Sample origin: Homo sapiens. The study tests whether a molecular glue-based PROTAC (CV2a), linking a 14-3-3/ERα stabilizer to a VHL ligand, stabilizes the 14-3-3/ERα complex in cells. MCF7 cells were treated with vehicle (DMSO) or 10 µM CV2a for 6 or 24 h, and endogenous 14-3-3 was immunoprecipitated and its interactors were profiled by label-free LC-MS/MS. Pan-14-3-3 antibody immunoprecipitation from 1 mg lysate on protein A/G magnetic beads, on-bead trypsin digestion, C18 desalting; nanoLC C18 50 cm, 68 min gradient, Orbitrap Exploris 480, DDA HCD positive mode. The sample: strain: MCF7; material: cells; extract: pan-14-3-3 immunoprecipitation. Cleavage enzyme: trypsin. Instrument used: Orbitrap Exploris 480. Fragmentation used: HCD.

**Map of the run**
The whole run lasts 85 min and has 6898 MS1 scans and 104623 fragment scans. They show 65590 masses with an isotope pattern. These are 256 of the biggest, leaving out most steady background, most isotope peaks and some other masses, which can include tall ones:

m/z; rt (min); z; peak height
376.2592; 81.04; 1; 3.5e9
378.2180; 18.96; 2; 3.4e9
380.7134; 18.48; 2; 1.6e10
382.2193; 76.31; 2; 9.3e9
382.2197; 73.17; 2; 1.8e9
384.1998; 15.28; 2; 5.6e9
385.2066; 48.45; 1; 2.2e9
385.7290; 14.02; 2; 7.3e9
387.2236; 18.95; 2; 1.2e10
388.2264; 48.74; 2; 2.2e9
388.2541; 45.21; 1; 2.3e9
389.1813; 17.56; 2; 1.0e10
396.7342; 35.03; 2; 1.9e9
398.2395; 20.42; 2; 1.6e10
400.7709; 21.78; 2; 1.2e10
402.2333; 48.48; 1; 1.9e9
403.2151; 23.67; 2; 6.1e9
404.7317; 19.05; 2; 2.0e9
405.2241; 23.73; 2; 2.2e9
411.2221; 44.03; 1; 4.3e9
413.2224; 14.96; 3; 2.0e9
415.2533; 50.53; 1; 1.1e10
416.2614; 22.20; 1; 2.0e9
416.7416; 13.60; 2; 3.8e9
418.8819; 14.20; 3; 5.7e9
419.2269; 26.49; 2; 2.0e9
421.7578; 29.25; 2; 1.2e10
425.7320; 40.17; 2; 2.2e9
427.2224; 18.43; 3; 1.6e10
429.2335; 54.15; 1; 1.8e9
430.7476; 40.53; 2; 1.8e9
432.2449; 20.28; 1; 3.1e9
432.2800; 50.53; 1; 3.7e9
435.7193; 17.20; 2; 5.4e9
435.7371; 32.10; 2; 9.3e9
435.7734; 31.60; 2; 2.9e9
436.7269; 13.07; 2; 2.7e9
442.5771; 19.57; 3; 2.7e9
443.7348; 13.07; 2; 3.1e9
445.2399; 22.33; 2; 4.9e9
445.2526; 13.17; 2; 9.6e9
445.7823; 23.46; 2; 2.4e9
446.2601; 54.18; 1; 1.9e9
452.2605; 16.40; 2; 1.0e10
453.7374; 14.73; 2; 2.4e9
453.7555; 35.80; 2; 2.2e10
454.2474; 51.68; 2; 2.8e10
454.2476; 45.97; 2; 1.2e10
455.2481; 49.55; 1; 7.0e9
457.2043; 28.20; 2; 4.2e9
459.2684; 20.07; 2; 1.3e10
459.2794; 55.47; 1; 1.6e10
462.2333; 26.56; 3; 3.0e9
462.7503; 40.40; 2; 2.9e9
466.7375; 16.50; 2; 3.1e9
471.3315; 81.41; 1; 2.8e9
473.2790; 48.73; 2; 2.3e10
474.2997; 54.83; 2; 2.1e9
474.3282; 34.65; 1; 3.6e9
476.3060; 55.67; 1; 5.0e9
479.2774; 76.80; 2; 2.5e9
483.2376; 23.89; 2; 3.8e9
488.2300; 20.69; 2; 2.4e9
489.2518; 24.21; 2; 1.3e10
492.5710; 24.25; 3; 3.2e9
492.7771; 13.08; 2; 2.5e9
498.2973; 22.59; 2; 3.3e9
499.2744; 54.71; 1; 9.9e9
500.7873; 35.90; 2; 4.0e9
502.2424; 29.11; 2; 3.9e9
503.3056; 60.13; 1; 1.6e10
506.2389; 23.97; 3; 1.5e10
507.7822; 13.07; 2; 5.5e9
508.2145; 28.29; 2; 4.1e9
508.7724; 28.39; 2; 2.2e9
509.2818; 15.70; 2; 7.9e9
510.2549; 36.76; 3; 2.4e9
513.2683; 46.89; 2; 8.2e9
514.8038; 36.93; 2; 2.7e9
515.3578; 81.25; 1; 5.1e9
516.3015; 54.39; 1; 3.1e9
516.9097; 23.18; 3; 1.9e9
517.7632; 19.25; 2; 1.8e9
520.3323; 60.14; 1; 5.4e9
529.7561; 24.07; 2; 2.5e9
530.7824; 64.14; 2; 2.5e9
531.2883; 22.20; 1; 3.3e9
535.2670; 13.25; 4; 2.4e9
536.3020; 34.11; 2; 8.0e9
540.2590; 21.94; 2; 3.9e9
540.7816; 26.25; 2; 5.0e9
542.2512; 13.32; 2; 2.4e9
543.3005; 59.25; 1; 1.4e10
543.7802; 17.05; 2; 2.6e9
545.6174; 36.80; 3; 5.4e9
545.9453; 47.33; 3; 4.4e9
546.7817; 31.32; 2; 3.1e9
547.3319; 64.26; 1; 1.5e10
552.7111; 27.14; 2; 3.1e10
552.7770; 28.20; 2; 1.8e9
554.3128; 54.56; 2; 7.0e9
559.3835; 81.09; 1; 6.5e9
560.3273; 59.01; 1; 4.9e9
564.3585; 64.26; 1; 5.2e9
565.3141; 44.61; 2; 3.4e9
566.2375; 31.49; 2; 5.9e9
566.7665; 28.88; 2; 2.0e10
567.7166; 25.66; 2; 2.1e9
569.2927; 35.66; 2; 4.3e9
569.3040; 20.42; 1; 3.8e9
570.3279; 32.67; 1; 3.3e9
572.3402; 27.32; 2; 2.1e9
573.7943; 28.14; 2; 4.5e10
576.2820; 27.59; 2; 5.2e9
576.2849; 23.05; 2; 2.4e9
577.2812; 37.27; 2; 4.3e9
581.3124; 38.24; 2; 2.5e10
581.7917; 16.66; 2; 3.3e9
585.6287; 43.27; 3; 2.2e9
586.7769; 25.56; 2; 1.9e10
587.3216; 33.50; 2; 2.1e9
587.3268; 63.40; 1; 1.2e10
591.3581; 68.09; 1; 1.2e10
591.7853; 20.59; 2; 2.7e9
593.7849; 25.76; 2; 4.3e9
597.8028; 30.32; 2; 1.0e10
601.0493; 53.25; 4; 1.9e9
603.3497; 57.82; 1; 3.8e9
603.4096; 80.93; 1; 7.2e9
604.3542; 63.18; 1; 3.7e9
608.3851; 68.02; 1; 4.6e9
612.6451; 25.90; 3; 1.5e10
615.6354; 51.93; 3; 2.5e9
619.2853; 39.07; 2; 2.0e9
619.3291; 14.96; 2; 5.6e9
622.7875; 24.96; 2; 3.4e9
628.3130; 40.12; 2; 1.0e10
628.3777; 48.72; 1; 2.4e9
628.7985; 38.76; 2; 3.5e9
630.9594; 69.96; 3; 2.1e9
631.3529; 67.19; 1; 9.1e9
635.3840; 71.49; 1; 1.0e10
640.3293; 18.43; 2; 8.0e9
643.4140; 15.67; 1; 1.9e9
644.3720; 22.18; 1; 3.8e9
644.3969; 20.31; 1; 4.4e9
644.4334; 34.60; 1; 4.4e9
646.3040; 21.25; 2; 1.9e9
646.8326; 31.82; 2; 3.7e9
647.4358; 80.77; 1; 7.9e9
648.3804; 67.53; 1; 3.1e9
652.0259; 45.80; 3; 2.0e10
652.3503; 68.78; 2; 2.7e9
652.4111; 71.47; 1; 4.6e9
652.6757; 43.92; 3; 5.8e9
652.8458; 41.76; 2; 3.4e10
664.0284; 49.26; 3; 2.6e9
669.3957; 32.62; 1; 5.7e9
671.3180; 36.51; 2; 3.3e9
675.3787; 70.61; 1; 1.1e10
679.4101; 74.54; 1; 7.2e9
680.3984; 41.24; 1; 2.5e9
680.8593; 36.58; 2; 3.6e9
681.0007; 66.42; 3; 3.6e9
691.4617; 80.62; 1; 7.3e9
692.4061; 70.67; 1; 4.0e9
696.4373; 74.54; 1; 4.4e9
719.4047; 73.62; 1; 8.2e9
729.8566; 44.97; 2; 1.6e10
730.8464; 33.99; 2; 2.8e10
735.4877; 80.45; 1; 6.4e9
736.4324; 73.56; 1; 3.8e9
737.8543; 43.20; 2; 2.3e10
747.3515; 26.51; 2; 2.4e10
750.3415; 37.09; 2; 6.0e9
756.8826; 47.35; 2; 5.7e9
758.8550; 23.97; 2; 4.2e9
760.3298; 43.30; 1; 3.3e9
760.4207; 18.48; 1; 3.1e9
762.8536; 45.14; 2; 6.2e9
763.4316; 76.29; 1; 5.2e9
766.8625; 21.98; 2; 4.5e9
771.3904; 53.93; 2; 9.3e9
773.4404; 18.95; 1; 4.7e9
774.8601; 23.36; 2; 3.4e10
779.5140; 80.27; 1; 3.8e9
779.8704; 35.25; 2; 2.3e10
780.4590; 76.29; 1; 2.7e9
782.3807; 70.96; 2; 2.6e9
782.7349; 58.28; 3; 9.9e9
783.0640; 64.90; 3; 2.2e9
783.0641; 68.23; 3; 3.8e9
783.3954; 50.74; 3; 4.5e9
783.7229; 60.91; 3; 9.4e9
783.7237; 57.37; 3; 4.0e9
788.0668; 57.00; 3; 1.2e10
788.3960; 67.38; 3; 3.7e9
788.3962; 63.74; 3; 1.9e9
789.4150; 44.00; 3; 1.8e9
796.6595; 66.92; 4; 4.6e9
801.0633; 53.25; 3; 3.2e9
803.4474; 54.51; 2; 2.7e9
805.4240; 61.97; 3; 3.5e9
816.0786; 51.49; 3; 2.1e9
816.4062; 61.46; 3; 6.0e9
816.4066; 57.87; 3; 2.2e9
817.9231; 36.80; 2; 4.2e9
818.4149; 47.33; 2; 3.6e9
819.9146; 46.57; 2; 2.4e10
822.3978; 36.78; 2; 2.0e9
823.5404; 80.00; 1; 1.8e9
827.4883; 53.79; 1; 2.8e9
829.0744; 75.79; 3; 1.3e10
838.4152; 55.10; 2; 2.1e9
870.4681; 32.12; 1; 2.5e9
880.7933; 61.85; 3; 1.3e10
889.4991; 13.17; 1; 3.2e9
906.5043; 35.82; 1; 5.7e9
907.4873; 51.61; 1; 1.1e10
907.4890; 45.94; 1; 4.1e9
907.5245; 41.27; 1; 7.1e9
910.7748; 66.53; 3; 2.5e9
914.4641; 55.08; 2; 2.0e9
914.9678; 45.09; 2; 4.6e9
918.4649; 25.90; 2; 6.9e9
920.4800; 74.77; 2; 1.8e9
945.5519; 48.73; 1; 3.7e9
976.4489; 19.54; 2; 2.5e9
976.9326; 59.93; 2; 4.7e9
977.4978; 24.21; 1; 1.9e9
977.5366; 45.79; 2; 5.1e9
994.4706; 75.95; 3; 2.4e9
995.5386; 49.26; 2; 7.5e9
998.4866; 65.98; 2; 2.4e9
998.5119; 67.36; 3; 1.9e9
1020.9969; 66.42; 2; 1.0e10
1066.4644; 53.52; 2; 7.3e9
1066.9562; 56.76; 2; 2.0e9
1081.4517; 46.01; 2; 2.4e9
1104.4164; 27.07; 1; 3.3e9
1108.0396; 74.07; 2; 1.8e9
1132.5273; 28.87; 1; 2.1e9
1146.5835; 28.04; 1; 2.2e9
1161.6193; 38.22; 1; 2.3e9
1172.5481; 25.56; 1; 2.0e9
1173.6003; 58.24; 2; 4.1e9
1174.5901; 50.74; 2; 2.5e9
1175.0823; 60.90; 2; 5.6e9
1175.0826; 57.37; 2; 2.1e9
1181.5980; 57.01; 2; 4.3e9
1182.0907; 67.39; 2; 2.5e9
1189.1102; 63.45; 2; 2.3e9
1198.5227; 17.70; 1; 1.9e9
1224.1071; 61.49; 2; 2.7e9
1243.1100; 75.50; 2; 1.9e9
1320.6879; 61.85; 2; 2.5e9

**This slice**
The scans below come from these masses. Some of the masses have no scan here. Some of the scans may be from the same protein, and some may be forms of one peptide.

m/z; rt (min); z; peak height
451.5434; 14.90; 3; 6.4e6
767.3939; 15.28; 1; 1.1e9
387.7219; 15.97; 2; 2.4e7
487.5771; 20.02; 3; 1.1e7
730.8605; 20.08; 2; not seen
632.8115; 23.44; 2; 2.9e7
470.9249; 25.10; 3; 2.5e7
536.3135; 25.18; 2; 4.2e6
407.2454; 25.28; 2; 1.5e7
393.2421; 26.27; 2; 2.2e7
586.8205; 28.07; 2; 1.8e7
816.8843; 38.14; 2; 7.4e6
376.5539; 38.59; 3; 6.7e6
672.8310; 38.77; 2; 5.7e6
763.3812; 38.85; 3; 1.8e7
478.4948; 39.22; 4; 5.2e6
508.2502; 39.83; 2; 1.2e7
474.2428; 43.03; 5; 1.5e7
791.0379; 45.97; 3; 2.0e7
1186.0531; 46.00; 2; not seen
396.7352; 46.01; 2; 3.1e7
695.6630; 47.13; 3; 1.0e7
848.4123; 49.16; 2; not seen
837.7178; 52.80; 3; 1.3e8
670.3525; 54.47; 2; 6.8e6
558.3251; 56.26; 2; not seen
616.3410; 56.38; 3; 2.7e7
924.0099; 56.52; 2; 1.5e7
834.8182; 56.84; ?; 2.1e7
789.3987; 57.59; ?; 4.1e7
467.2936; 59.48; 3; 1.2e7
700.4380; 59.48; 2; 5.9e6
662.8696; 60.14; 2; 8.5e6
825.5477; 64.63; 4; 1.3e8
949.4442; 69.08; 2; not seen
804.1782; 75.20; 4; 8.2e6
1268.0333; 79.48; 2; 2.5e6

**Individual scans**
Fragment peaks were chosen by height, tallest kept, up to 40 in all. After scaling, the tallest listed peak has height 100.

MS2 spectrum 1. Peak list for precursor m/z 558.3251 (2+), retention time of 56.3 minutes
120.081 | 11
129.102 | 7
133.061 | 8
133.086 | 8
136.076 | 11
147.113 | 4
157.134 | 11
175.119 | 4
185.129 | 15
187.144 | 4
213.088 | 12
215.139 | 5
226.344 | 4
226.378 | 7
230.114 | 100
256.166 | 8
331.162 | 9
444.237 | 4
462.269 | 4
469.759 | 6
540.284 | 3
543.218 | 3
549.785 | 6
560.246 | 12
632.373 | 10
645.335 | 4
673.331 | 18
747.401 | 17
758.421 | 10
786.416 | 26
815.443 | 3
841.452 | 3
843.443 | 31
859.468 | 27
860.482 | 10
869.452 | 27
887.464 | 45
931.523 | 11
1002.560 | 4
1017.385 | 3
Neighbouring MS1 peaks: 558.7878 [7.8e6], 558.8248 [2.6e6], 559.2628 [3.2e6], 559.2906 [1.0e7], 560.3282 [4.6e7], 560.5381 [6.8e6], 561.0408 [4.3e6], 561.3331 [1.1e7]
Marked peaks: 175.12 is y1 | 462.27 is y4 | 632.37 is y6 | 747.40 is y7 | 860.48 is y8 | 931.52 is y9 | 1002.56 is y10 | 185.13 is b2 | 256.17 is b3 | 157.13 is a2
ID: LAALN[Deamidated]GLSLSR
Match confidence: confident, 99%
Could also be: none in contention

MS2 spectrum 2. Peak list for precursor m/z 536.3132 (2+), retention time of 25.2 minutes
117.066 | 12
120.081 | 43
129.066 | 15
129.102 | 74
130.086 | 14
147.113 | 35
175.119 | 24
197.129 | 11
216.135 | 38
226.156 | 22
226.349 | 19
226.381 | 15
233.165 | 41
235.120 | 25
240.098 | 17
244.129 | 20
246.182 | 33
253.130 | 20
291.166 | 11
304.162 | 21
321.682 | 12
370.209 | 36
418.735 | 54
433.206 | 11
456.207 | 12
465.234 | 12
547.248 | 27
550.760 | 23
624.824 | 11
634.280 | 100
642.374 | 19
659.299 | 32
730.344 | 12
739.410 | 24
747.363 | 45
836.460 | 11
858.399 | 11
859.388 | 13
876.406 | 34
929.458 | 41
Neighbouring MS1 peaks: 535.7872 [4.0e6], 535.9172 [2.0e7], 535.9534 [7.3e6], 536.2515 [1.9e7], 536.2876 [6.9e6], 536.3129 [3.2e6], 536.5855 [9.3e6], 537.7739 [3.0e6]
Marked peaks: 147.11 is y1 | 291.17 is y3 | 129.10 is y1-H2O | 130.09 is y1-NH3
ID: RPVSDLLSGK
Match confidence: tentative, 60%
Could also be: none in contention

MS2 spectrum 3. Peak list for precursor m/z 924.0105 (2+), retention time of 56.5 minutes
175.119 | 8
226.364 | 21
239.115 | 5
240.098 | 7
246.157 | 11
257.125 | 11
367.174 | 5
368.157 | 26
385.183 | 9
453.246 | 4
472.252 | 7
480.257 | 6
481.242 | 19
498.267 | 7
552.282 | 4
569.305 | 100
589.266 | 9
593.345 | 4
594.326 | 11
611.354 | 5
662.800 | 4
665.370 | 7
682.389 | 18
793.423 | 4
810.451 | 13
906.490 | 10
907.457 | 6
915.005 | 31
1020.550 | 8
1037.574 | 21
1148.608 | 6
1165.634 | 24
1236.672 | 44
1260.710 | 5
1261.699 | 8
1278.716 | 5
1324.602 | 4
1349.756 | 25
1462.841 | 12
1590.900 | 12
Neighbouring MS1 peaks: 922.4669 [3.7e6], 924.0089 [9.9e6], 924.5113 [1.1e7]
Marked peaks: 175.12 is y1 | 246.16 is y2 | 472.25 is y4 | 569.31 is y5 | 1236.67 is y11 | 1349.76 is y12 | 1462.84 is y13 | 1590.90 is y14 | 257.13 is b2 | 385.18 is b3 | 498.27 is b4 | 611.35 is b5 | 682.39 is b6 | 810.45 is b7 | 1037.57 is b9 | 1165.63 is b10 | 1278.72 is b11 | 552.28 is y5-NH3 | 239.12 is b2-H2O | 240.10 is b2-NH3 | 367.17 is b3-H2O | 368.16 is b3-NH3 | 480.26 is b4-H2O | 481.24 is b4-NH3 | 593.35 is b5-H2O | 594.33 is b5-NH3 | 793.42 is b7-NH3 | 907.46 is b8-NH3 | 1020.55 is b9-NH3 | 1148.61 is b10-NH3 | 1260.71 is b11-H2O | 1261.70 is b11-NH3 | 915.01 is precursor-H2O++
ID: QQQLLAQNLQLPPEAR
Match confidence: confident, 99%
Could also be: none in contention

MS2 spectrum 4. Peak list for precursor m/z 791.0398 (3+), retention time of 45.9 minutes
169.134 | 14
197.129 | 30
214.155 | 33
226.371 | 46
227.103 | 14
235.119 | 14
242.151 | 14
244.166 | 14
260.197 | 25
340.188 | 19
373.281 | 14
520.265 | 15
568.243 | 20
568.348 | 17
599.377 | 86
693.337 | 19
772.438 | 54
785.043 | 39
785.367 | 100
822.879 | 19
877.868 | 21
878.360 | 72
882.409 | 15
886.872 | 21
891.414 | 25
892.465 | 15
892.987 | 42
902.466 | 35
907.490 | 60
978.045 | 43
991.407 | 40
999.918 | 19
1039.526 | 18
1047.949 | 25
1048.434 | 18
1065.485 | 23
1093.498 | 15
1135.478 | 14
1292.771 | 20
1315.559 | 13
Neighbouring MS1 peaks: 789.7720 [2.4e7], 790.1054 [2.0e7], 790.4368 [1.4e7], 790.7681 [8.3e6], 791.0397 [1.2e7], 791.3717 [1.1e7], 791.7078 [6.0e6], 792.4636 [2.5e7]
Marked peaks: 260.20 is y2 | 373.28 is y3 | 599.38 is y5 | 902.47 is y8 | 1039.53 is y9 | 520.27 is y9++ | 822.88 is y14++ | 891.41 is y15++ | 1065.49 is y18++ | 242.15 is b2 | 886.87 is b15++ | 999.92 is b17++ | 882.41 is y15-H2O++ | 1315.56 is b11-NH3 | 877.87 is b15-H2O++ | 878.36 is b15-NH3++ | 991.41 is b17-NH3++ | 1047.95 is b18-NH3++ | 214.16 is a2 | 785.04 is precursor-H2O+++ | 785.37 is precursor-NH3+++ | 227.10 is int(PE) | 340.19 is int(PEL)
ID: QLNSFHSVMC[Carbamidomethyl]QHGMDPELIK
Match confidence: fairly confident, 90%
Could also be: none in contention

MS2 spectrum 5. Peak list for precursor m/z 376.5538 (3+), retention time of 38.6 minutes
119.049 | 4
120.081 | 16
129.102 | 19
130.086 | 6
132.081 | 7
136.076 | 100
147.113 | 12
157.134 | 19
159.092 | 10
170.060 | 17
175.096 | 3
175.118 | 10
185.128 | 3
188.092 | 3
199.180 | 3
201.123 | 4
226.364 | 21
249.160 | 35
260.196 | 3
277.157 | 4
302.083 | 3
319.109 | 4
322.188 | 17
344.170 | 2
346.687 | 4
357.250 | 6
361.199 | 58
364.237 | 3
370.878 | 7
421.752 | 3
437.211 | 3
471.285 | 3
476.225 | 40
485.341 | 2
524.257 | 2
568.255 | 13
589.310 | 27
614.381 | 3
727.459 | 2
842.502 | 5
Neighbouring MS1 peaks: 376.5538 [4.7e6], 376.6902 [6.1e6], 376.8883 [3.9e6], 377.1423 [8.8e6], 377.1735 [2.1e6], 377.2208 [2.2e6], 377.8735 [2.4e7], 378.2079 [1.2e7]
Marked peaks: 147.11 is y1 | 260.20 is y2 | 357.25 is y3 | 485.34 is y4 | 614.38 is y5 | 727.46 is y6 | 364.24 is y6++ | 842.50 is y7 | 421.75 is y7++ | 471.29 is y8++ | 129.10 is y1-H2O | 130.09 is y1-NH3 | 370.88 is precursor-NH3+++ | 159.09 is W immonium
ID: WVDLEKPLK
Match confidence: fairly confident, 90%
Could also be: none in contention

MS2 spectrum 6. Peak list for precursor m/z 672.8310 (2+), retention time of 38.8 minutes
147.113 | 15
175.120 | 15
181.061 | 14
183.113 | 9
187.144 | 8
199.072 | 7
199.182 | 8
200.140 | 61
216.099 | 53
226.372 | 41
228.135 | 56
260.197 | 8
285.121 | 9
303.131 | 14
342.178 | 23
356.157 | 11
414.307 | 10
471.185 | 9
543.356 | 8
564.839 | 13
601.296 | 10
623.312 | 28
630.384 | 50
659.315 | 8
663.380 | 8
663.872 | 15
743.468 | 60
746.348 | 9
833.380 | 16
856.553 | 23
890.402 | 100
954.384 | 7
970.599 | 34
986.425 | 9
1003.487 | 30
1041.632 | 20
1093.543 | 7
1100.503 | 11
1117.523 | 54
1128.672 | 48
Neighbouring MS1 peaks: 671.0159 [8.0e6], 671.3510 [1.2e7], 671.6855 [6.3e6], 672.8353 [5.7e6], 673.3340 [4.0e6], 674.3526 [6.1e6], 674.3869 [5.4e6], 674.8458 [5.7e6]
Marked peaks: 175.12 is y1 | 659.32 is y5 | 746.35 is y6 | 833.38 is y7 | 890.40 is y8 | 1003.49 is y9 | 1117.52 is y10 | 228.14 is b2 | 342.18 is b3 | 1100.50 is y10-NH3 | 200.14 is a2
ID: NLNIGSSYAYSR
Match confidence: confident, 99%
Could also be: none in contention

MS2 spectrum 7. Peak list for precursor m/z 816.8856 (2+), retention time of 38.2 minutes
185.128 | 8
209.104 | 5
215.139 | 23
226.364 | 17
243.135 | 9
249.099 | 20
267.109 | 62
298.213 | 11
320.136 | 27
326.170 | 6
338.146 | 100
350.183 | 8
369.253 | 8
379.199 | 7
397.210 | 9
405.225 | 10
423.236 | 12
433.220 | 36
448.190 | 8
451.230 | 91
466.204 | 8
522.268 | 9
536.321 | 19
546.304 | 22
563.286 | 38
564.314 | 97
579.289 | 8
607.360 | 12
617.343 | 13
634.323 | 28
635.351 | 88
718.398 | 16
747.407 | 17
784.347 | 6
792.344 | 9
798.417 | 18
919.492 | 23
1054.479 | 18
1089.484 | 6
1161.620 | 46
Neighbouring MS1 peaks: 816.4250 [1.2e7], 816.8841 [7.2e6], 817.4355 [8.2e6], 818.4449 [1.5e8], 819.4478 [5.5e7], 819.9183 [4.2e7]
Marked peaks: 1054.48 is y10 | 267.11 is b2 | 338.15 is b3 | 466.20 is b4 | 579.29 is b5 | 249.10 is b2-H2O | 320.14 is b3-H2O | 448.19 is b4-H2O
ID: EHAQLPSPAAAHC[Carbamidomethyl]PF
Match confidence: leaning, 65%
Could also be: none in contention

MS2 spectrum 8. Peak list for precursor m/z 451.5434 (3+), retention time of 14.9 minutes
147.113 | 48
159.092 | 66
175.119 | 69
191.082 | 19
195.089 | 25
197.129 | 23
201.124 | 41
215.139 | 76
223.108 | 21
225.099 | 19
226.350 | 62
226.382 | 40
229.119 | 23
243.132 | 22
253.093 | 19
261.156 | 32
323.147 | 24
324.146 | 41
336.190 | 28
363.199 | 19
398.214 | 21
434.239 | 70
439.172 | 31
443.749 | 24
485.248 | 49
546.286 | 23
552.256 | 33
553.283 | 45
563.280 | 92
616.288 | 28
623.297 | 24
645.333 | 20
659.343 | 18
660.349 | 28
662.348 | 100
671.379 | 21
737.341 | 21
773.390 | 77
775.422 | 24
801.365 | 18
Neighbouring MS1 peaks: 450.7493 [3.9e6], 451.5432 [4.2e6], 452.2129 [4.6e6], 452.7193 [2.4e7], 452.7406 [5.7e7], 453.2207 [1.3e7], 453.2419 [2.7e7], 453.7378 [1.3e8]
Marked peaks: 147.11 is y1 | 261.16 is y2 | 398.21 is y3 | 485.25 is y4 | 616.29 is y5 | 801.37 is y7 | 324.15 is b2 | 439.17 is b3 | 552.26 is b4 | 623.30 is b5 | 737.34 is b6 | 159.09 is W immonium
ID: WHDIANMSHNK
Match confidence: confident, 99%
Could also be: none in contention

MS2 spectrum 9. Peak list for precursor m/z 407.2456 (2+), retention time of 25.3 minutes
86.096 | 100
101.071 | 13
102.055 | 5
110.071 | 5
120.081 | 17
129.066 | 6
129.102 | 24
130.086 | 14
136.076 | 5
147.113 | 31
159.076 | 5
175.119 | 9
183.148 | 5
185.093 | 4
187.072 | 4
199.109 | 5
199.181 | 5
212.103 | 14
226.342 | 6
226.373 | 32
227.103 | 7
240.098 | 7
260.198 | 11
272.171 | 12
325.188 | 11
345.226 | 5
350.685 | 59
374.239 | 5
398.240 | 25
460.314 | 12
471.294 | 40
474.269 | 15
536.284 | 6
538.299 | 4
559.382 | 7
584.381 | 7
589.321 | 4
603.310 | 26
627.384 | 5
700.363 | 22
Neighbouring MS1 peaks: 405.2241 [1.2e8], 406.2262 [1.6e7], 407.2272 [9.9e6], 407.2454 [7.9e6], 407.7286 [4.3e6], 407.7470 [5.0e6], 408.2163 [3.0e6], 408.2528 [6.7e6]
Marked peaks: 147.11 is y1 | 260.20 is y2 | 374.24 is y3 | 471.29 is y4 | 584.38 is y5 | 129.10 is y1-H2O | 130.09 is y1-NH3 | 212.10 is b2-H2O | 325.19 is b3-H2O | 536.28 is b5-H2O | 101.07 is a1 | 398.24 is precursor-H2O++ | 86.10 is L/I immonium
ID: QTLPNLK
Match confidence: confident, 99%
Could also be: none in contention
Further peaks fit a co-eluting peptide: LPEELGR [z=2] - 175.12 is y1 | 345.23 is y3 | 474.27 is y4 | 603.31 is y5 | 700.36 is y6

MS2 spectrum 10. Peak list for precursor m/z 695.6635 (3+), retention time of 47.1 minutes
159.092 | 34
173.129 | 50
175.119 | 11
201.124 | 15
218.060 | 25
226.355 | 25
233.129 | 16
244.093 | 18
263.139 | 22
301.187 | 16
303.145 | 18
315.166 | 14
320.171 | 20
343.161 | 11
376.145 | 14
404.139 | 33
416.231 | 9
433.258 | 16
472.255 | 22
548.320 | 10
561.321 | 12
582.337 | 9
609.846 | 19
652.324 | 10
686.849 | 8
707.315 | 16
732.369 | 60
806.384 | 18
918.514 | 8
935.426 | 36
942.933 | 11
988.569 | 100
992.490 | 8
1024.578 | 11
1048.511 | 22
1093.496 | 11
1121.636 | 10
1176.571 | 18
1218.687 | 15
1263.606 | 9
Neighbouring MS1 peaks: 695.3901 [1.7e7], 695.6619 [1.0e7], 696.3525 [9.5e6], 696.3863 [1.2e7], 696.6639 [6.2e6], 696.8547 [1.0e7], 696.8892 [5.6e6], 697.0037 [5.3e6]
Marked peaks: 175.12 is y1 | 472.26 is y4 | 732.37 is y6 | 992.49 is y8 | 1176.57 is y10 | 1263.61 is y11 | 942.93 is y16++ | 201.12 is b2 | 1093.50 is b10 | 173.13 is a2
ID: SLSYSFHSPSPYPYPAER
Match confidence: fairly confident, 90%
Could also be: none in contention

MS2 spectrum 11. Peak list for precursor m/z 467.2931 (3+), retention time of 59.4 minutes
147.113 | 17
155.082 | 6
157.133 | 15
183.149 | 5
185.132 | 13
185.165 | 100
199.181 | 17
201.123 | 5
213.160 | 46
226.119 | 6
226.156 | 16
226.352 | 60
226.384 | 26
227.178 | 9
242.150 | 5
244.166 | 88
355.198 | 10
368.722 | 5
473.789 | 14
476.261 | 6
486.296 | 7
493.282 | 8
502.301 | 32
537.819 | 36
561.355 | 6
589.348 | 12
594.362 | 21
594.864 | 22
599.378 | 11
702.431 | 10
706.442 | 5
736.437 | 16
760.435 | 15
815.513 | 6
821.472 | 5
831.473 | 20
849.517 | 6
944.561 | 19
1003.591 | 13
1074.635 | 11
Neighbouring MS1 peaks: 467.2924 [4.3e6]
Marked peaks: 147.11 is y1 | 244.17 is y2 | 486.30 is y4 | 599.38 is y5 | 736.44 is y6 | 368.72 is y6++ | 849.52 is y7 | 473.79 is y8++ | 1003.59 is y9 | 502.30 is y9++ | 1074.64 is y10 | 537.82 is y10++ | 594.36 is y11++ | 213.16 is b2 | 226.16 is y2-H2O | 355.20 is y3-H2O | 185.17 is a2 | 155.08 is int(GP) | 226.12 is int(AGP) | 242.15 is int(LAG) | 594.86 is y11++ iso1
ID: VLLAGPLHILEPK
Match confidence: confident, 99%
Could also be: none in contention

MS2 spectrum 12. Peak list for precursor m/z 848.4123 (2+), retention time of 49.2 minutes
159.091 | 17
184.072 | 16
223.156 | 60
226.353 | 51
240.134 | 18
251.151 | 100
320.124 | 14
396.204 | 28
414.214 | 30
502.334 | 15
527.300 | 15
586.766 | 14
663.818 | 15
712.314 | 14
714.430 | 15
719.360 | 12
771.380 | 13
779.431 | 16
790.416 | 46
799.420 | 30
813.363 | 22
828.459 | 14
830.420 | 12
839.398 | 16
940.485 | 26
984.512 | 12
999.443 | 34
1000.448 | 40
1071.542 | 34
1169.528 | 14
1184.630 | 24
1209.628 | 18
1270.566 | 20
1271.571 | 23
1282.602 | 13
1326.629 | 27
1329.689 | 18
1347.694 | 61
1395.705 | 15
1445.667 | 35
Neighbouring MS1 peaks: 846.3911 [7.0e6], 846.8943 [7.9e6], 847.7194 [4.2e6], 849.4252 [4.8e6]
Marked peaks: 502.33 is y4 | 828.46 is y7 | 1169.53 is y10 | 1282.60 is y11 | 1445.67 is y12 | 251.15 is b2 | 414.21 is b3 | 527.30 is b4 | 984.51 is y9-H3PO4 | 1071.54 is y10-H3PO4 | 1184.63 is y11-H3PO4 | 1347.69 is y12-H3PO4 | 396.20 is b3-H2O | 223.16 is a2 | 799.42 is precursor-H3PO4++ | 839.40 is precursor-H2O++
ID: HLYISSS[Phospho]NPDLITR
Match confidence: leaning, 65%
Could also be: HLYISS[Phospho]SNPDLITR, doubtful, 20%
Positional isomers that this scan does not fully resolve.

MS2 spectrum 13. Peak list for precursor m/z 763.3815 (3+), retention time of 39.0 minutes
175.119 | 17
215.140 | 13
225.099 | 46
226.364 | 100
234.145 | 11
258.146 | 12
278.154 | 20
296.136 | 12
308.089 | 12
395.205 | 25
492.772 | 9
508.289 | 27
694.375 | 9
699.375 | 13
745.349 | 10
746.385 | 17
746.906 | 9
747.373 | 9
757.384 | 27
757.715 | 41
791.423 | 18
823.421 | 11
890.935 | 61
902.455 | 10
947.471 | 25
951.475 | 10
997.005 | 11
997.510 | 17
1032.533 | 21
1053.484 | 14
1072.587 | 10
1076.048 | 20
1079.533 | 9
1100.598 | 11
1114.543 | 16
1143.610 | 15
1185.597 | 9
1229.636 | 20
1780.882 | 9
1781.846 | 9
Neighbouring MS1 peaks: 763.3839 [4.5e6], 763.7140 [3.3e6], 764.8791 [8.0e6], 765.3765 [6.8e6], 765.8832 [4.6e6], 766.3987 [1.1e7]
Marked peaks: 278.15 is y2 | 890.94 is y15++ | 947.47 is y16++ | 997.01 is y17++ | 1032.53 is y18++ | 1076.05 is y19++ | 225.10 is b2 | 296.14 is b3 | 395.21 is b4 | 508.29 is b5 | 757.38 is precursor-H2O+++ | 757.72 is precursor-NH3+++ | 258.15 is int(SAV) | 997.51 is y17++ iso1
ID: HSAVIPPSYRPTPDYETVMK
Match confidence: fairly confident, 90%
Could also be: none in contention

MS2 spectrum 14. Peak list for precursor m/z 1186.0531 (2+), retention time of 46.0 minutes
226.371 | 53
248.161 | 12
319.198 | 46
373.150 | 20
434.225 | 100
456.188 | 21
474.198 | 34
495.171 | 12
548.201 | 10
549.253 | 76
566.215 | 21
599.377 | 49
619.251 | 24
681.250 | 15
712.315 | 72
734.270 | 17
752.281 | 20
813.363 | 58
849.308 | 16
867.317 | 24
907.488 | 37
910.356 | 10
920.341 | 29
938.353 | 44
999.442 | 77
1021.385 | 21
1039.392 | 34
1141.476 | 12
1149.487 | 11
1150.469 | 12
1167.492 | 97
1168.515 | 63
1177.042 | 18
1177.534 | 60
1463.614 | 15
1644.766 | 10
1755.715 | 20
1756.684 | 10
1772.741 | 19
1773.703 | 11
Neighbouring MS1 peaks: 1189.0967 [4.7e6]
Marked peaks: 599.38 is y5 | 1644.77 is y14 | 1772.74 is b15 | 999.44 is y17-H2O++ | 1755.72 is b15-NH3 | 1177.04 is precursor-H2O++ | 1177.53 is precursor-NH3++
ID: QLNSFHSVMC[Carbamidomethyl]QHGMDPELIK
Match confidence: tentative, 60%
Could also be: none in contention

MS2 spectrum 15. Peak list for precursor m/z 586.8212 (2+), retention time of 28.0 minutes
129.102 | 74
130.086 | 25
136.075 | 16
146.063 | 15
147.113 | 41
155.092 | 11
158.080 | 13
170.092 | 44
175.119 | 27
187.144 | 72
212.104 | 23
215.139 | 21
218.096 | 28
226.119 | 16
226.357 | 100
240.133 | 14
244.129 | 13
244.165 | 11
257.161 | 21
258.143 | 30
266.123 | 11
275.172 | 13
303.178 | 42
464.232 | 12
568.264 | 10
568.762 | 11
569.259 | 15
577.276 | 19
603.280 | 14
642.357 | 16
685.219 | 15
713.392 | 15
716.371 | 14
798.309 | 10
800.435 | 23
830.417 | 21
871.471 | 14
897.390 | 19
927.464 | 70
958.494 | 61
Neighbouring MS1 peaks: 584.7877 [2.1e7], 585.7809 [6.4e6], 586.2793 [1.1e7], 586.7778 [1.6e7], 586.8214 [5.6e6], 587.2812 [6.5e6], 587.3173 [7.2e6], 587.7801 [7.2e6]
Marked peaks: 175.12 is y1 | 642.36 is y6 | 713.39 is y7 | 800.44 is y8 | 871.47 is y9 | 958.49 is y10 | 215.14 is b2 | 830.42 is b9 | 187.14 is a2
ID: TLSASAAEVAPR
Match confidence: fairly confident, 90%
Could also be: none in contention

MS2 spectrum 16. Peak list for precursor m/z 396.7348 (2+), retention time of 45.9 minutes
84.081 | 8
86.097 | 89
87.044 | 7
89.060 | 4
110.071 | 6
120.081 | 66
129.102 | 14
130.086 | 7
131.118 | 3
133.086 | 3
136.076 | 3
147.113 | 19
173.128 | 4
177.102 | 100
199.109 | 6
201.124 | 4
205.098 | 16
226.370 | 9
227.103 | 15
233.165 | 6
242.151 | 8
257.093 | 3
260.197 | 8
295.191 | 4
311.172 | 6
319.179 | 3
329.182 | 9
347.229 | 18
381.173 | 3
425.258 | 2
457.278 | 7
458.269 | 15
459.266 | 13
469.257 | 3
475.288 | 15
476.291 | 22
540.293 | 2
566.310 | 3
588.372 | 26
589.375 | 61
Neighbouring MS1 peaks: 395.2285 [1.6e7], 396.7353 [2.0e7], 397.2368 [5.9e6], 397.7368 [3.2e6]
Marked peaks: no ion series assigned
ID: no peptide assigned

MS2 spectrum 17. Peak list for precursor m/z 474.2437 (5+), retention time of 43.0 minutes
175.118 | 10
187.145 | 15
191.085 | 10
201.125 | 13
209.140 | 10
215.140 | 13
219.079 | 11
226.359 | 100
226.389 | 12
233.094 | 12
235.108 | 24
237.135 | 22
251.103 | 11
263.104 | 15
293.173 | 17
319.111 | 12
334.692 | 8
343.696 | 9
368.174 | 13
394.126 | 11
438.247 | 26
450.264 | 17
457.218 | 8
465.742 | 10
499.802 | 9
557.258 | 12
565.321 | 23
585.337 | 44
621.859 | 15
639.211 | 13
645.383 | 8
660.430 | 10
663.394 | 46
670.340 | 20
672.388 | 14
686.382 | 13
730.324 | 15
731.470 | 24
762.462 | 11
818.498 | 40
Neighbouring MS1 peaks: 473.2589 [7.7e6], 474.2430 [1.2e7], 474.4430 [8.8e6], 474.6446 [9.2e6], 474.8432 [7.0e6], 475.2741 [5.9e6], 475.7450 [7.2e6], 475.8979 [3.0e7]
Marked peaks: 438.25 is y4 | 663.39 is y6 | 762.46 is y7 | 450.26 is y8++ | 499.80 is y9++ | 565.32 is y10++ | 621.86 is y11++ | 672.39 is y12++ | 394.13 is b3 | 251.10 is a2 | 368.17 is int(MVH)
ID: YDDLKEEMTLMVHVPKPGHK
Match confidence: fairly confident, 90%
Could also be: none in contention

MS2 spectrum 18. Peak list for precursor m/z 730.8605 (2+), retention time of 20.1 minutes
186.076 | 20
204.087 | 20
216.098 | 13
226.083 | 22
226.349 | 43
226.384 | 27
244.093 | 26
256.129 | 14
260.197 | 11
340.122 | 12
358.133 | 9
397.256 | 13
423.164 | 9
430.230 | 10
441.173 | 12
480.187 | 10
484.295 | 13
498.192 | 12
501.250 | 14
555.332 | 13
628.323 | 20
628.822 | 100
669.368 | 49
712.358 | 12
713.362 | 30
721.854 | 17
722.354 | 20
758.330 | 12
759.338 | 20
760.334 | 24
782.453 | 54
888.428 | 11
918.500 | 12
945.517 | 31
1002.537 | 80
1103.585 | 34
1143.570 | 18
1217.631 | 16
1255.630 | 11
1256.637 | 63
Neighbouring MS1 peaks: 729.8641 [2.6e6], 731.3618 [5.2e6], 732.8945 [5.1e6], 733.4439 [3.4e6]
Marked peaks: 260.20 is y2 | 397.26 is y3 | 669.37 is y6 | 782.45 is y7 | 945.52 is y8 | 1002.54 is y9 | 1103.59 is y10 | 1217.63 is y11 | 244.09 is b2 | 358.13 is b3 | 226.08 is b2-H2O | 340.12 is b3-H2O | 441.17 is b4-H2O | 498.19 is b5-H2O | 216.10 is a2 | 721.85 is precursor-H2O++ | 722.35 is precursor-NH3++
ID: ENNTGYINASHIK
Match confidence: confident, 99%
Could also be: none in contention

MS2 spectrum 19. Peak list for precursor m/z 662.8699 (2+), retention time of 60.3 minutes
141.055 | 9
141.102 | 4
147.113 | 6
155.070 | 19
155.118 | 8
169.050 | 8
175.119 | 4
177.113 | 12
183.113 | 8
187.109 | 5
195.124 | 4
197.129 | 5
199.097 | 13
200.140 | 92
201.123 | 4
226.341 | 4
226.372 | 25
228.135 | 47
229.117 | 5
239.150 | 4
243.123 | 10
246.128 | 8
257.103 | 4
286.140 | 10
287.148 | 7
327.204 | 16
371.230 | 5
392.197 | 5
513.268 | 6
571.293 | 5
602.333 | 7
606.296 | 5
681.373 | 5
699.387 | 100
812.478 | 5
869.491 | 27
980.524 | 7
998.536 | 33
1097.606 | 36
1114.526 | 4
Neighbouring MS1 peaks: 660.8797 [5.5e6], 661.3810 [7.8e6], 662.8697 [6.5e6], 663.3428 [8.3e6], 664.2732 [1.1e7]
Marked peaks: 147.11 is y1 | 392.20 is y4 | 602.33 is y6 | 699.39 is y7 | 812.48 is y8 | 869.49 is y9 | 998.54 is y10 | 1097.61 is y11 | 228.14 is b2 | 327.20 is b3 | 513.27 is b5 | 980.52 is y10-H2O | 200.14 is a2 | 201.12 is int(VE-CO) | 229.12 is int(VE) | 286.14 is int(VEG)
ID: NIVEGLPPLGGMK
Match confidence: confident, 99%
Could also be: none in contention

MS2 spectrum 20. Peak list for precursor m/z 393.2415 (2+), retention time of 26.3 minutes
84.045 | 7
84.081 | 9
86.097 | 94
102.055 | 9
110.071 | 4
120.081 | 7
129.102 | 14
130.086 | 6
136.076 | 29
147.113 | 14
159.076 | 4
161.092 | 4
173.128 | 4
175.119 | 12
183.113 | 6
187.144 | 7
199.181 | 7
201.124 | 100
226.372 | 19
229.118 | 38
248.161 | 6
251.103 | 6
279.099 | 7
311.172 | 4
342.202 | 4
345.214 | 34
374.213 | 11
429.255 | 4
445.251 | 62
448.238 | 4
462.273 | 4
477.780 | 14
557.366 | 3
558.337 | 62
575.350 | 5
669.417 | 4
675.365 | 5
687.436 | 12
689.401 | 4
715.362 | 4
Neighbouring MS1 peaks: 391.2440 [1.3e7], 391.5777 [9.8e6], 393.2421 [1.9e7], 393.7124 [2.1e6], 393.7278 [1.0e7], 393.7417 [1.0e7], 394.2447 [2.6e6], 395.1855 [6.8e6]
Marked peaks: 147.11 is y1 | 248.16 is y2 | 345.21 is y3 | 557.37 is y5 | 229.12 is b2 | 342.20 is b3 | 129.10 is y1-H2O | 130.09 is y1-NH3 | 201.12 is a2 | 84.05 is E-H2O immonium | 84.08 is K-NH3 immonium | 86.10 is L/I immonium | 102.06 is E immonium
ID: VELVPTK
Match confidence: confident, 98%
Could also be: none in contention

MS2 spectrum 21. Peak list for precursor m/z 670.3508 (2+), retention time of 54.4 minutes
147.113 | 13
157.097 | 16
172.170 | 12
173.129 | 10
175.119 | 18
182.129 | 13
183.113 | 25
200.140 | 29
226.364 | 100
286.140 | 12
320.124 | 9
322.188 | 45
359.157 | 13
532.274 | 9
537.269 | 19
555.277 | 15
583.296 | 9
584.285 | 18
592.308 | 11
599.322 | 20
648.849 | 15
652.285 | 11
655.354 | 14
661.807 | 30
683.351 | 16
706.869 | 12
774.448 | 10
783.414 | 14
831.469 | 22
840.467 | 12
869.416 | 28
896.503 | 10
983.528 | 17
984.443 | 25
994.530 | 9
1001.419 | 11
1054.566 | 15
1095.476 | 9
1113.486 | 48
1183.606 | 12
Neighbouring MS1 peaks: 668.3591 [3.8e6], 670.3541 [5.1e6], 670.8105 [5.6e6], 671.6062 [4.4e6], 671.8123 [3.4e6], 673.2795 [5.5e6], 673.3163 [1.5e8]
Marked peaks: 175.12 is y1 | 655.35 is y5 | 783.41 is y6 | 896.50 is y7 | 983.53 is y8 | 1054.57 is y9 | 1183.61 is y10 | 592.31 is y10++ | 157.10 is b1 | 286.14 is b2 | 583.30 is b10++
ID: [Carbamyl]-IEASLQHEITR
Match confidence: fairly confident, 85%
Could also be: none in contention

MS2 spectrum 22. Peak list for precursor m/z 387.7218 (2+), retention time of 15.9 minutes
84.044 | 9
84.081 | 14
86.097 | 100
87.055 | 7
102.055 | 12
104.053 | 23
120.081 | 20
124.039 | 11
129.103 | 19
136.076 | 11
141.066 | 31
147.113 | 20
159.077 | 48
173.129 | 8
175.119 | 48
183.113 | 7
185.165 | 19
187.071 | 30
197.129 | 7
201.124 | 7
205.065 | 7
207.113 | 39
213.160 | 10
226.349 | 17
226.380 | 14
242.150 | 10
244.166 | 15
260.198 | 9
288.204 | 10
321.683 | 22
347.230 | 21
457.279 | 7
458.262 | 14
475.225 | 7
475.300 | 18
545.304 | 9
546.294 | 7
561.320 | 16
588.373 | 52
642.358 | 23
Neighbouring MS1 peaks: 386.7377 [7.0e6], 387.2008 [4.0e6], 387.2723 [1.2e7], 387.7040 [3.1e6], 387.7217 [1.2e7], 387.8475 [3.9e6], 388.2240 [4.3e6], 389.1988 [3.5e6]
Marked peaks: 147.11 is y1 | 260.20 is y2 | 347.23 is y3 | 588.37 is y5 | 187.07 is b2 | 129.10 is y1-H2O | 457.28 is y4-H2O | 458.26 is y4-NH3 | 159.08 is a2 | 84.04 is E-H2O immonium | 84.08 is K-NH3 immonium | 86.10 is L/I immonium | 102.06 is E immonium
ID: GEIQSLK
Match confidence: tentative, 45%
Could also be: none in contention

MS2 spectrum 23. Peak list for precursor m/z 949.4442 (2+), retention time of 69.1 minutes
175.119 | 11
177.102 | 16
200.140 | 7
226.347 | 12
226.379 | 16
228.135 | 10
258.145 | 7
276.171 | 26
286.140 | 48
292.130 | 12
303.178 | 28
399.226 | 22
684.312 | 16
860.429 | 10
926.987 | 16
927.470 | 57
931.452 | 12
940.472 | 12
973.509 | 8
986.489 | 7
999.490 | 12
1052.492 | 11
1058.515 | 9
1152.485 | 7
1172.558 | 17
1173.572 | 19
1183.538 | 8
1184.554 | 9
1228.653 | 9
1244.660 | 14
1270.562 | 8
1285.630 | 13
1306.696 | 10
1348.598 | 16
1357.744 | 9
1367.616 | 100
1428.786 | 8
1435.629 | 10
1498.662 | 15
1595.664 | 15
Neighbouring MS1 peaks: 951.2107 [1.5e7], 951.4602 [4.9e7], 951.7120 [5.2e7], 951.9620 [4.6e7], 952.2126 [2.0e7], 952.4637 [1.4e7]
Marked peaks: 175.12 is y1 | 1052.49 is y10 | 1183.54 is y11 | 1270.56 is y12 | 1367.62 is y13 | 684.31 is y13++ | 1498.66 is y14 | 286.14 is b3 | 399.23 is b4 | 258.15 is a3
ID: DGLLMPSMSESDLTTSGR as its M+1 isotope
Match confidence: fairly confident, 90%
Could also be: none in contention

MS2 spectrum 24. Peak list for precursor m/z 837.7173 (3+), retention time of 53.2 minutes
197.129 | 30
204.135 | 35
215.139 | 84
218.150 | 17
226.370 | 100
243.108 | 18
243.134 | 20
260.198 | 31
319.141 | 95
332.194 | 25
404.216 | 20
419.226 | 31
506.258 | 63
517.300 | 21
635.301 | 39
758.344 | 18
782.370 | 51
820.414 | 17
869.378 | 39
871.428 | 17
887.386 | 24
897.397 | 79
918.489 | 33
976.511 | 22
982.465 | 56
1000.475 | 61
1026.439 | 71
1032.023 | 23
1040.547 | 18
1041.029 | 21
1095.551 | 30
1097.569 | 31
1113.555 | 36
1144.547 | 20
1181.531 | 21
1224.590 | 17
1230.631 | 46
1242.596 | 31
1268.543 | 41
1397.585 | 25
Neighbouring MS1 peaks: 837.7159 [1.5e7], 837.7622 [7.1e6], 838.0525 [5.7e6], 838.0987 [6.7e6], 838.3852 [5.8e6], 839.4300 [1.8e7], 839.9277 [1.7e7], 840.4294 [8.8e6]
Marked peaks: 204.14 is y2 | 332.19 is y4 | 419.23 is y5 | 506.26 is y6 | 635.30 is y7 | 782.37 is y8 | 897.40 is y9 | 1026.44 is y10 | 1268.54 is y13 | 1397.59 is y14 | 243.13 is b2 | 887.39 is b7 | 1000.48 is b8 | 1113.56 is b9 | 1242.60 is b10 | 869.38 is b7-H2O | 982.47 is b8-H2O | 1095.55 is b9-H2O | 1224.59 is b10-H2O | 215.14 is a2 | 243.11 is int(GGQ)
ID: EIETYHNLLEGGQEDFESSGAGK as its M+1 isotope
Match confidence: fairly confident, 90%
Could also be: none in contention

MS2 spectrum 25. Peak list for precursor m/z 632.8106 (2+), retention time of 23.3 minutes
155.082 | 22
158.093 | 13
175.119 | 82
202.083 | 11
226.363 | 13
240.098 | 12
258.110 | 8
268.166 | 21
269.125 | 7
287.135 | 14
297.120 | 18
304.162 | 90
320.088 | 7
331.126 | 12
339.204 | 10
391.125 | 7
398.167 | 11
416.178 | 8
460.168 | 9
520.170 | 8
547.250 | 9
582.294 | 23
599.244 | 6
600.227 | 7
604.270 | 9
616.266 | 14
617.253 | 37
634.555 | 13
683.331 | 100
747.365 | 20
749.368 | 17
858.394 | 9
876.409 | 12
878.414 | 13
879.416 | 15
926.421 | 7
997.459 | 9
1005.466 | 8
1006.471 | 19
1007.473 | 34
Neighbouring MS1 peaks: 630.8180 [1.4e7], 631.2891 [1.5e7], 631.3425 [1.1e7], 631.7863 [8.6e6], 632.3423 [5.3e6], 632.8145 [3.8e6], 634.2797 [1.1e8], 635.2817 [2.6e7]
Marked peaks: 175.12 is y1 | 683.33 is y6 | 926.42 is y8 | 997.46 is y9 | 155.08 is b2 | 268.17 is b3 | 339.20 is b4 | 582.29 is b6 | 158.09 is y1-NH3
ID: PGLAQDPPGC[Carbamidomethyl]PR
Match confidence: leaning, 70%
Could also be: none in contention

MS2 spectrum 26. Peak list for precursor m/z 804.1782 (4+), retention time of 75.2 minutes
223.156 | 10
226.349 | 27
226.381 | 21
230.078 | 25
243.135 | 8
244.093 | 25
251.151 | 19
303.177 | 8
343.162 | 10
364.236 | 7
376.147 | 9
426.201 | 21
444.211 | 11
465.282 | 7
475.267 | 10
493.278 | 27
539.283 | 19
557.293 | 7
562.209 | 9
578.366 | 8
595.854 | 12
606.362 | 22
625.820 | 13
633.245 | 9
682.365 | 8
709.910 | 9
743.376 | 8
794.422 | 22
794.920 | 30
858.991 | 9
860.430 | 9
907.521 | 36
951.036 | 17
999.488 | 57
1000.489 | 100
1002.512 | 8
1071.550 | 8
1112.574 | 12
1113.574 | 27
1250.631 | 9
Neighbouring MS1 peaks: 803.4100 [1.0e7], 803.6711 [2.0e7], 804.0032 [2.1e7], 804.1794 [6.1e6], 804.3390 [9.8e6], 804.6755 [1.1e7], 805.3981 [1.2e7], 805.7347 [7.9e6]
Marked peaks: 595.85 is y10++ | 709.91 is y12++ | 858.99 is y15++ | 907.52 is y16++ | 951.04 is y17++
ID: IGELEVGQMENISPGQIIDEPIRPVNIPR
Match confidence: tentative, 60%
Could also be: none in contention

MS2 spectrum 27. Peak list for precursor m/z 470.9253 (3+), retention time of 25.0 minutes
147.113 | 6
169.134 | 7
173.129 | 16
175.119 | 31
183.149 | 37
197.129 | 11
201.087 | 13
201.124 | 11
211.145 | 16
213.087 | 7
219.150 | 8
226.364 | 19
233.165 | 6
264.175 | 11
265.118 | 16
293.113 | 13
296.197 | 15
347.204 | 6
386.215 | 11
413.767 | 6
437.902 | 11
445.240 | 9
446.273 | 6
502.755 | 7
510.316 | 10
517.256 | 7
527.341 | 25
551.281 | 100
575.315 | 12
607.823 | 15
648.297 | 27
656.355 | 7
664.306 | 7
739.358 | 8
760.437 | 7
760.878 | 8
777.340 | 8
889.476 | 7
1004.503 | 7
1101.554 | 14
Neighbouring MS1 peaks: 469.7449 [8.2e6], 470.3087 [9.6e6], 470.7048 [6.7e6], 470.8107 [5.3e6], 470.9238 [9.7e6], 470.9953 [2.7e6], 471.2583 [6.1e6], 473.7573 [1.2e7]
Marked peaks: 175.12 is y1 | 347.20 is y3 | 446.27 is y4 | 575.32 is y5 | 760.44 is y7 | 889.48 is y8 | 445.24 is y8++ | 1004.50 is y9 | 502.76 is y9++ | 1101.55 is y10 | 551.28 is y10++ | 607.82 is y11++ | 656.36 is y12++ | 437.90 is y12+++ | 197.13 is b2 | 169.13 is a2 | 183.15 is int(PL-CO) | 211.15 is int(PL) | 213.09 is int(PD)
ID: VPLPDEGKEVATR
Match confidence: confident, 99%
Could also be: none in contention

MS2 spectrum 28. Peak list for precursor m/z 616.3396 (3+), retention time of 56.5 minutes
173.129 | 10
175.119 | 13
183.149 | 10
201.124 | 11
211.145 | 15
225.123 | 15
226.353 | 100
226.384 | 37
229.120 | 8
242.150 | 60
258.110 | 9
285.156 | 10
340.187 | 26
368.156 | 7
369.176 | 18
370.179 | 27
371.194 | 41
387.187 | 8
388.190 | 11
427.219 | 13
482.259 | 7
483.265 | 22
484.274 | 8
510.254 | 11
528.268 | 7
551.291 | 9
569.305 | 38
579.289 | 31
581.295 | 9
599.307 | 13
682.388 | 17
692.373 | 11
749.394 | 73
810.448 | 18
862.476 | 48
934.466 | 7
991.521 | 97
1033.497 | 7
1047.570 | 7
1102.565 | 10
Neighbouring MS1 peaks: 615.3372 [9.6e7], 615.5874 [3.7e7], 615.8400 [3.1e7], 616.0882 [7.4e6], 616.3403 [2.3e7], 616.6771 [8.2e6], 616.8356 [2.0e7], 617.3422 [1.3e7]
Same neutral mass as scan 3, in a different charge state and at about the same time. Shared peaks include scan 3's b6, b7, y1 and y5.
Marked peaks: 175.12 is y1 | 569.31 is y5 | 285.16 is y5++ | 682.39 is b6 | 810.45 is b7 | 551.29 is y5-H2O | 368.16 is b3-NH3
ID: QQQLLAQNLQLPPEAR
Match confidence: fairly confident, 90%
Could also be: none in contention
Further peaks fit a co-eluting peptide: LQEIGLGAFER [z=2] - 242.15 is b2 | 371.19 is b3 | 484.27 is b4 | 579.29 is y5 | 692.37 is y6 | 749.39 is y7 | 862.48 is y8 | 991.52 is y9

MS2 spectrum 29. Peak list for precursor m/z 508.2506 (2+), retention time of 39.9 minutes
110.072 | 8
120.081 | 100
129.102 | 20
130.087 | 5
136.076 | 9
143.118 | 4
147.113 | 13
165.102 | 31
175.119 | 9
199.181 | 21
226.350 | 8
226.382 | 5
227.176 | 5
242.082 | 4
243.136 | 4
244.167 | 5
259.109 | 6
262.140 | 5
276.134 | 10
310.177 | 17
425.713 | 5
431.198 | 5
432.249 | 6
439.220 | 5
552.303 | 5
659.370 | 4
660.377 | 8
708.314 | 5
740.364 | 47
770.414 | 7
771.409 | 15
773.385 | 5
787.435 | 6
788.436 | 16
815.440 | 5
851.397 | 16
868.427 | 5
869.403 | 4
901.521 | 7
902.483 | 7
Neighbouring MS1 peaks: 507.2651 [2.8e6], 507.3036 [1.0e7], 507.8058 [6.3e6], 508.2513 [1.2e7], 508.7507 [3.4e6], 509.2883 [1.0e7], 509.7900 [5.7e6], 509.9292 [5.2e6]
Marked peaks: 147.11 is y1 | 310.18 is y2 | 439.22 is y3 | 552.30 is y4 | 740.36 is y6 | 868.43 is y7 | 276.13 is b2 | 129.10 is y1-H2O | 130.09 is y1-NH3 | 851.40 is y7-NH3 | 425.71 is y7-H2O++ | 259.11 is b2-NH3 | 243.14 is int(LE) | 431.20 is int(GMLE) | 120.08 is F immonium | 136.08 is Y immonium
ID: FQGMLEYK
Match confidence: confident, 99%
Could also be: none in contention

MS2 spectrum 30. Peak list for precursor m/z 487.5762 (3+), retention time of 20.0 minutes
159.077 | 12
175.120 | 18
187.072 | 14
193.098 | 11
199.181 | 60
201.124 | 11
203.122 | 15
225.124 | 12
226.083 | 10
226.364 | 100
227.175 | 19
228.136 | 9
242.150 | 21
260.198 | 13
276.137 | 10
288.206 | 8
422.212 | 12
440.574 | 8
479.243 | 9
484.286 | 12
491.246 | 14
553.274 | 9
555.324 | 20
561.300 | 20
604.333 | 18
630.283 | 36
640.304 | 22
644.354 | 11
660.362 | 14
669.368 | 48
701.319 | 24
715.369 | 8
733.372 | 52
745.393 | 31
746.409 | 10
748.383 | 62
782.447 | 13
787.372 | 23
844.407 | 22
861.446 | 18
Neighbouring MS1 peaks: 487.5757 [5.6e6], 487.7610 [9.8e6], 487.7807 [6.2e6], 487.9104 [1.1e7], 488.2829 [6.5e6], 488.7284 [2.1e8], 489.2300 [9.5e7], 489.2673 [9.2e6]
The same neutral mass as scan 18, at another charge and at about the same time. The peaks in common include that scan's y2, y6 and y7.
Marked peaks: 260.20 is y2 | 484.29 is y4 | 555.32 is y5 | 669.37 is y6 | 782.45 is y7 | 226.08 is b2-H2O
ID: ENNTGYINASHIK
Match confidence: fairly confident, 90%
Could also be: none in contention

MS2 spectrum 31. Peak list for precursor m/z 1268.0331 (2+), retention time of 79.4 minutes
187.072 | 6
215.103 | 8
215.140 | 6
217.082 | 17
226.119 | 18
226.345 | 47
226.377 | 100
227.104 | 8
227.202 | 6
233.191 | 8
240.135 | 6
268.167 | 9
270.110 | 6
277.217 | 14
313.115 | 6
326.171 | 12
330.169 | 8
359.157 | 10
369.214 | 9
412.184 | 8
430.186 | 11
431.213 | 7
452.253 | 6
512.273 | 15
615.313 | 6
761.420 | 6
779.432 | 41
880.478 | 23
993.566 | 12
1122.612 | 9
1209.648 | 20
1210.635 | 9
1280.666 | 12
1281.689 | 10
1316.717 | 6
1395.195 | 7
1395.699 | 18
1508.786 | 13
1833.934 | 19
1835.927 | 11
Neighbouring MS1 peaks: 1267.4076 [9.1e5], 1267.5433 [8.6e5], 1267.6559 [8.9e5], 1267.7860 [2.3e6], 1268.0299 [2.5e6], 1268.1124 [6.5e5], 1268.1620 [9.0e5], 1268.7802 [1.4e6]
Marked peaks: no ion series assigned
ID: not identified

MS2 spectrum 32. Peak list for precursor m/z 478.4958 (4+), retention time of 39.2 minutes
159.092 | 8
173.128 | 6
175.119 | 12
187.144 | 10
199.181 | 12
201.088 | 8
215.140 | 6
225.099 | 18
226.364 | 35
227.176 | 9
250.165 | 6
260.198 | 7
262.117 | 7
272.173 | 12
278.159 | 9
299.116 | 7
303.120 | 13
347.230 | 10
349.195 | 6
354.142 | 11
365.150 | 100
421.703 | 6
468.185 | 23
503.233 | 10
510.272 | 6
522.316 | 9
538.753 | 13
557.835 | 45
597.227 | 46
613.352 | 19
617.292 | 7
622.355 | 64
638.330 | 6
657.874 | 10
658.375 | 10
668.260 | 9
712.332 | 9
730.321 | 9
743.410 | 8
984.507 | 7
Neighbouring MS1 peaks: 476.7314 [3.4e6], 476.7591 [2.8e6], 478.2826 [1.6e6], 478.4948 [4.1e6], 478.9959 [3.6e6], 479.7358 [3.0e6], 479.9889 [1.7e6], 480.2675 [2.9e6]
Marked peaks: 260.20 is y2 | 347.23 is y3 | 522.32 is y9++ | 557.84 is y10++ | 622.36 is y11++ | 657.87 is y12++ | 225.10 is b2 | 354.14 is b3 | 468.19 is b4 | 597.23 is b5 | 299.12 is b5++ | 668.26 is b6 | 613.35 is y11-H2O++ | 201.09 is int(EA) | 658.38 is y12++ iso1
ID: SHENEAEALRGEIQSLK
Match confidence: confident, 99%
Could also be: none in contention

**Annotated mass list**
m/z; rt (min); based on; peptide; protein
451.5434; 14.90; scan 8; WHDIANMSHNK; PTPN21
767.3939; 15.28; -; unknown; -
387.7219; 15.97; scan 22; GEIQSLK (only a guess); MYO5A (or a close relative), if the peptide is right
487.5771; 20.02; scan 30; ENNTGYINASHIK; PTPN21 (or a close relative)
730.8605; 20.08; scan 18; ENNTGYINASHIK; PTPN21 (or a close relative)
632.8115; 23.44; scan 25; PGLAQDPPGC[Carbamidomethyl]PR (uncertain); PTPN21, if the peptide is right
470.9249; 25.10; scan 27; VPLPDEGKEVATR; PTPN21
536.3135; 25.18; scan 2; RPVSDLLSGK (uncertain); PTPN21, if the peptide is right
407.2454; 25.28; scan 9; QTLPNLK; UVRAG
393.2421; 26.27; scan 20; VELVPTK; PTPN21
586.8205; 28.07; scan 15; TLSASAAEVAPR; PTPN21
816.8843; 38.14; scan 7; EHAQLPSPAAAHC[Carbamidomethyl]PF (uncertain); PTPN21, if the peptide is right
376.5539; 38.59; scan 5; WVDLEKPLK; PTPN21
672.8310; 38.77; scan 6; NLNIGSSYAYSR; PTPN21
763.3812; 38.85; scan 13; HSAVIPPSYRPTPDYETVMK; PTPN21
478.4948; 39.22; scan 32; SHENEAEALRGEIQSLK; MYO5A
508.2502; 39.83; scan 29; FQGMLEYK; MYO5A
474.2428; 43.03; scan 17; YDDLKEEMTLMVHVPKPGHK; MYO5A
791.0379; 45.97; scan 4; QLNSFHSVMC[Carbamidomethyl]QHGMDPELIK; MYO5A
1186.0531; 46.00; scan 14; QLNSFHSVMC[Carbamidomethyl]QHGMDPELIK (uncertain); MYO5A, if the peptide is right
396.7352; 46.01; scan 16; unknown; -
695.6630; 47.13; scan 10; SLSYSFHSPSPYPYPAER; PTPN21
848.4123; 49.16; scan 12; HLYISSS[Phospho]NPDLITR (site uncertain); PTPN21
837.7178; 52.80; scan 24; EIETYHNLLEGGQEDFESSGAGK as its M+1 isotope; KRT9 (or a close relative), a contaminant
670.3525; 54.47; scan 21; [Carbamyl]-IEASLQHEITR; MYO5A
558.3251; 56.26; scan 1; LAALN[Deamidated]GLSLSR; PTPN21
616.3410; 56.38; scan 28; QQQLLAQNLQLPPEAR; MYO5A
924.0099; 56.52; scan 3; QQQLLAQNLQLPPEAR; MYO5A
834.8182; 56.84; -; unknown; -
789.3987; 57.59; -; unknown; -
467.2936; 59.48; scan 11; VLLAGPLHILEPK; PTPN21
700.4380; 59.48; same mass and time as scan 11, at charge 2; VLLAGPLHILEPK; PTPN21
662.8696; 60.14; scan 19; NIVEGLPPLGGMK; PTPN21
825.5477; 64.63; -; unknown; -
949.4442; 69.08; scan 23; DGLLMPSMSESDLTTSGR as its M+1 isotope; PTPN21
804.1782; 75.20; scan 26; IGELEVGQMENISPGQIIDEPIRPVNIPR (uncertain); MYO5A, if the peptide is right
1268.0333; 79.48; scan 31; unknown; -

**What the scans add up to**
- Scans 1, 5, 6, 8, 10, 11, 12, 13, 15, 18, 19, 20, 23, 27 and 30: 14 peptides of Tyrosine-protein phosphatase non-receptor type 21 (PTPN21, Q16825). These scans cover residues 77-85, 256-266, 437-456, 474-485, 513-530, 584-597, 656-667, 749-761, 789-806, 828-840, 854-877 and 938-957 of its 1174 residues. 1 of the peptides could also come from a close relative. Scans 2, 7 and 25 may belong here too.
- Scans 3, 4, 17, 21, 28, 29 and 32: 6 peptides of Unconventional myosin-Va (MYO5A, Q9Y4I1). These scans cover residues 1092-1111, 1359-1375, 1381-1407, 1473-1480 and 1667-1686 of its 1855 residues. Scans 14, 22 and 26 may belong here too.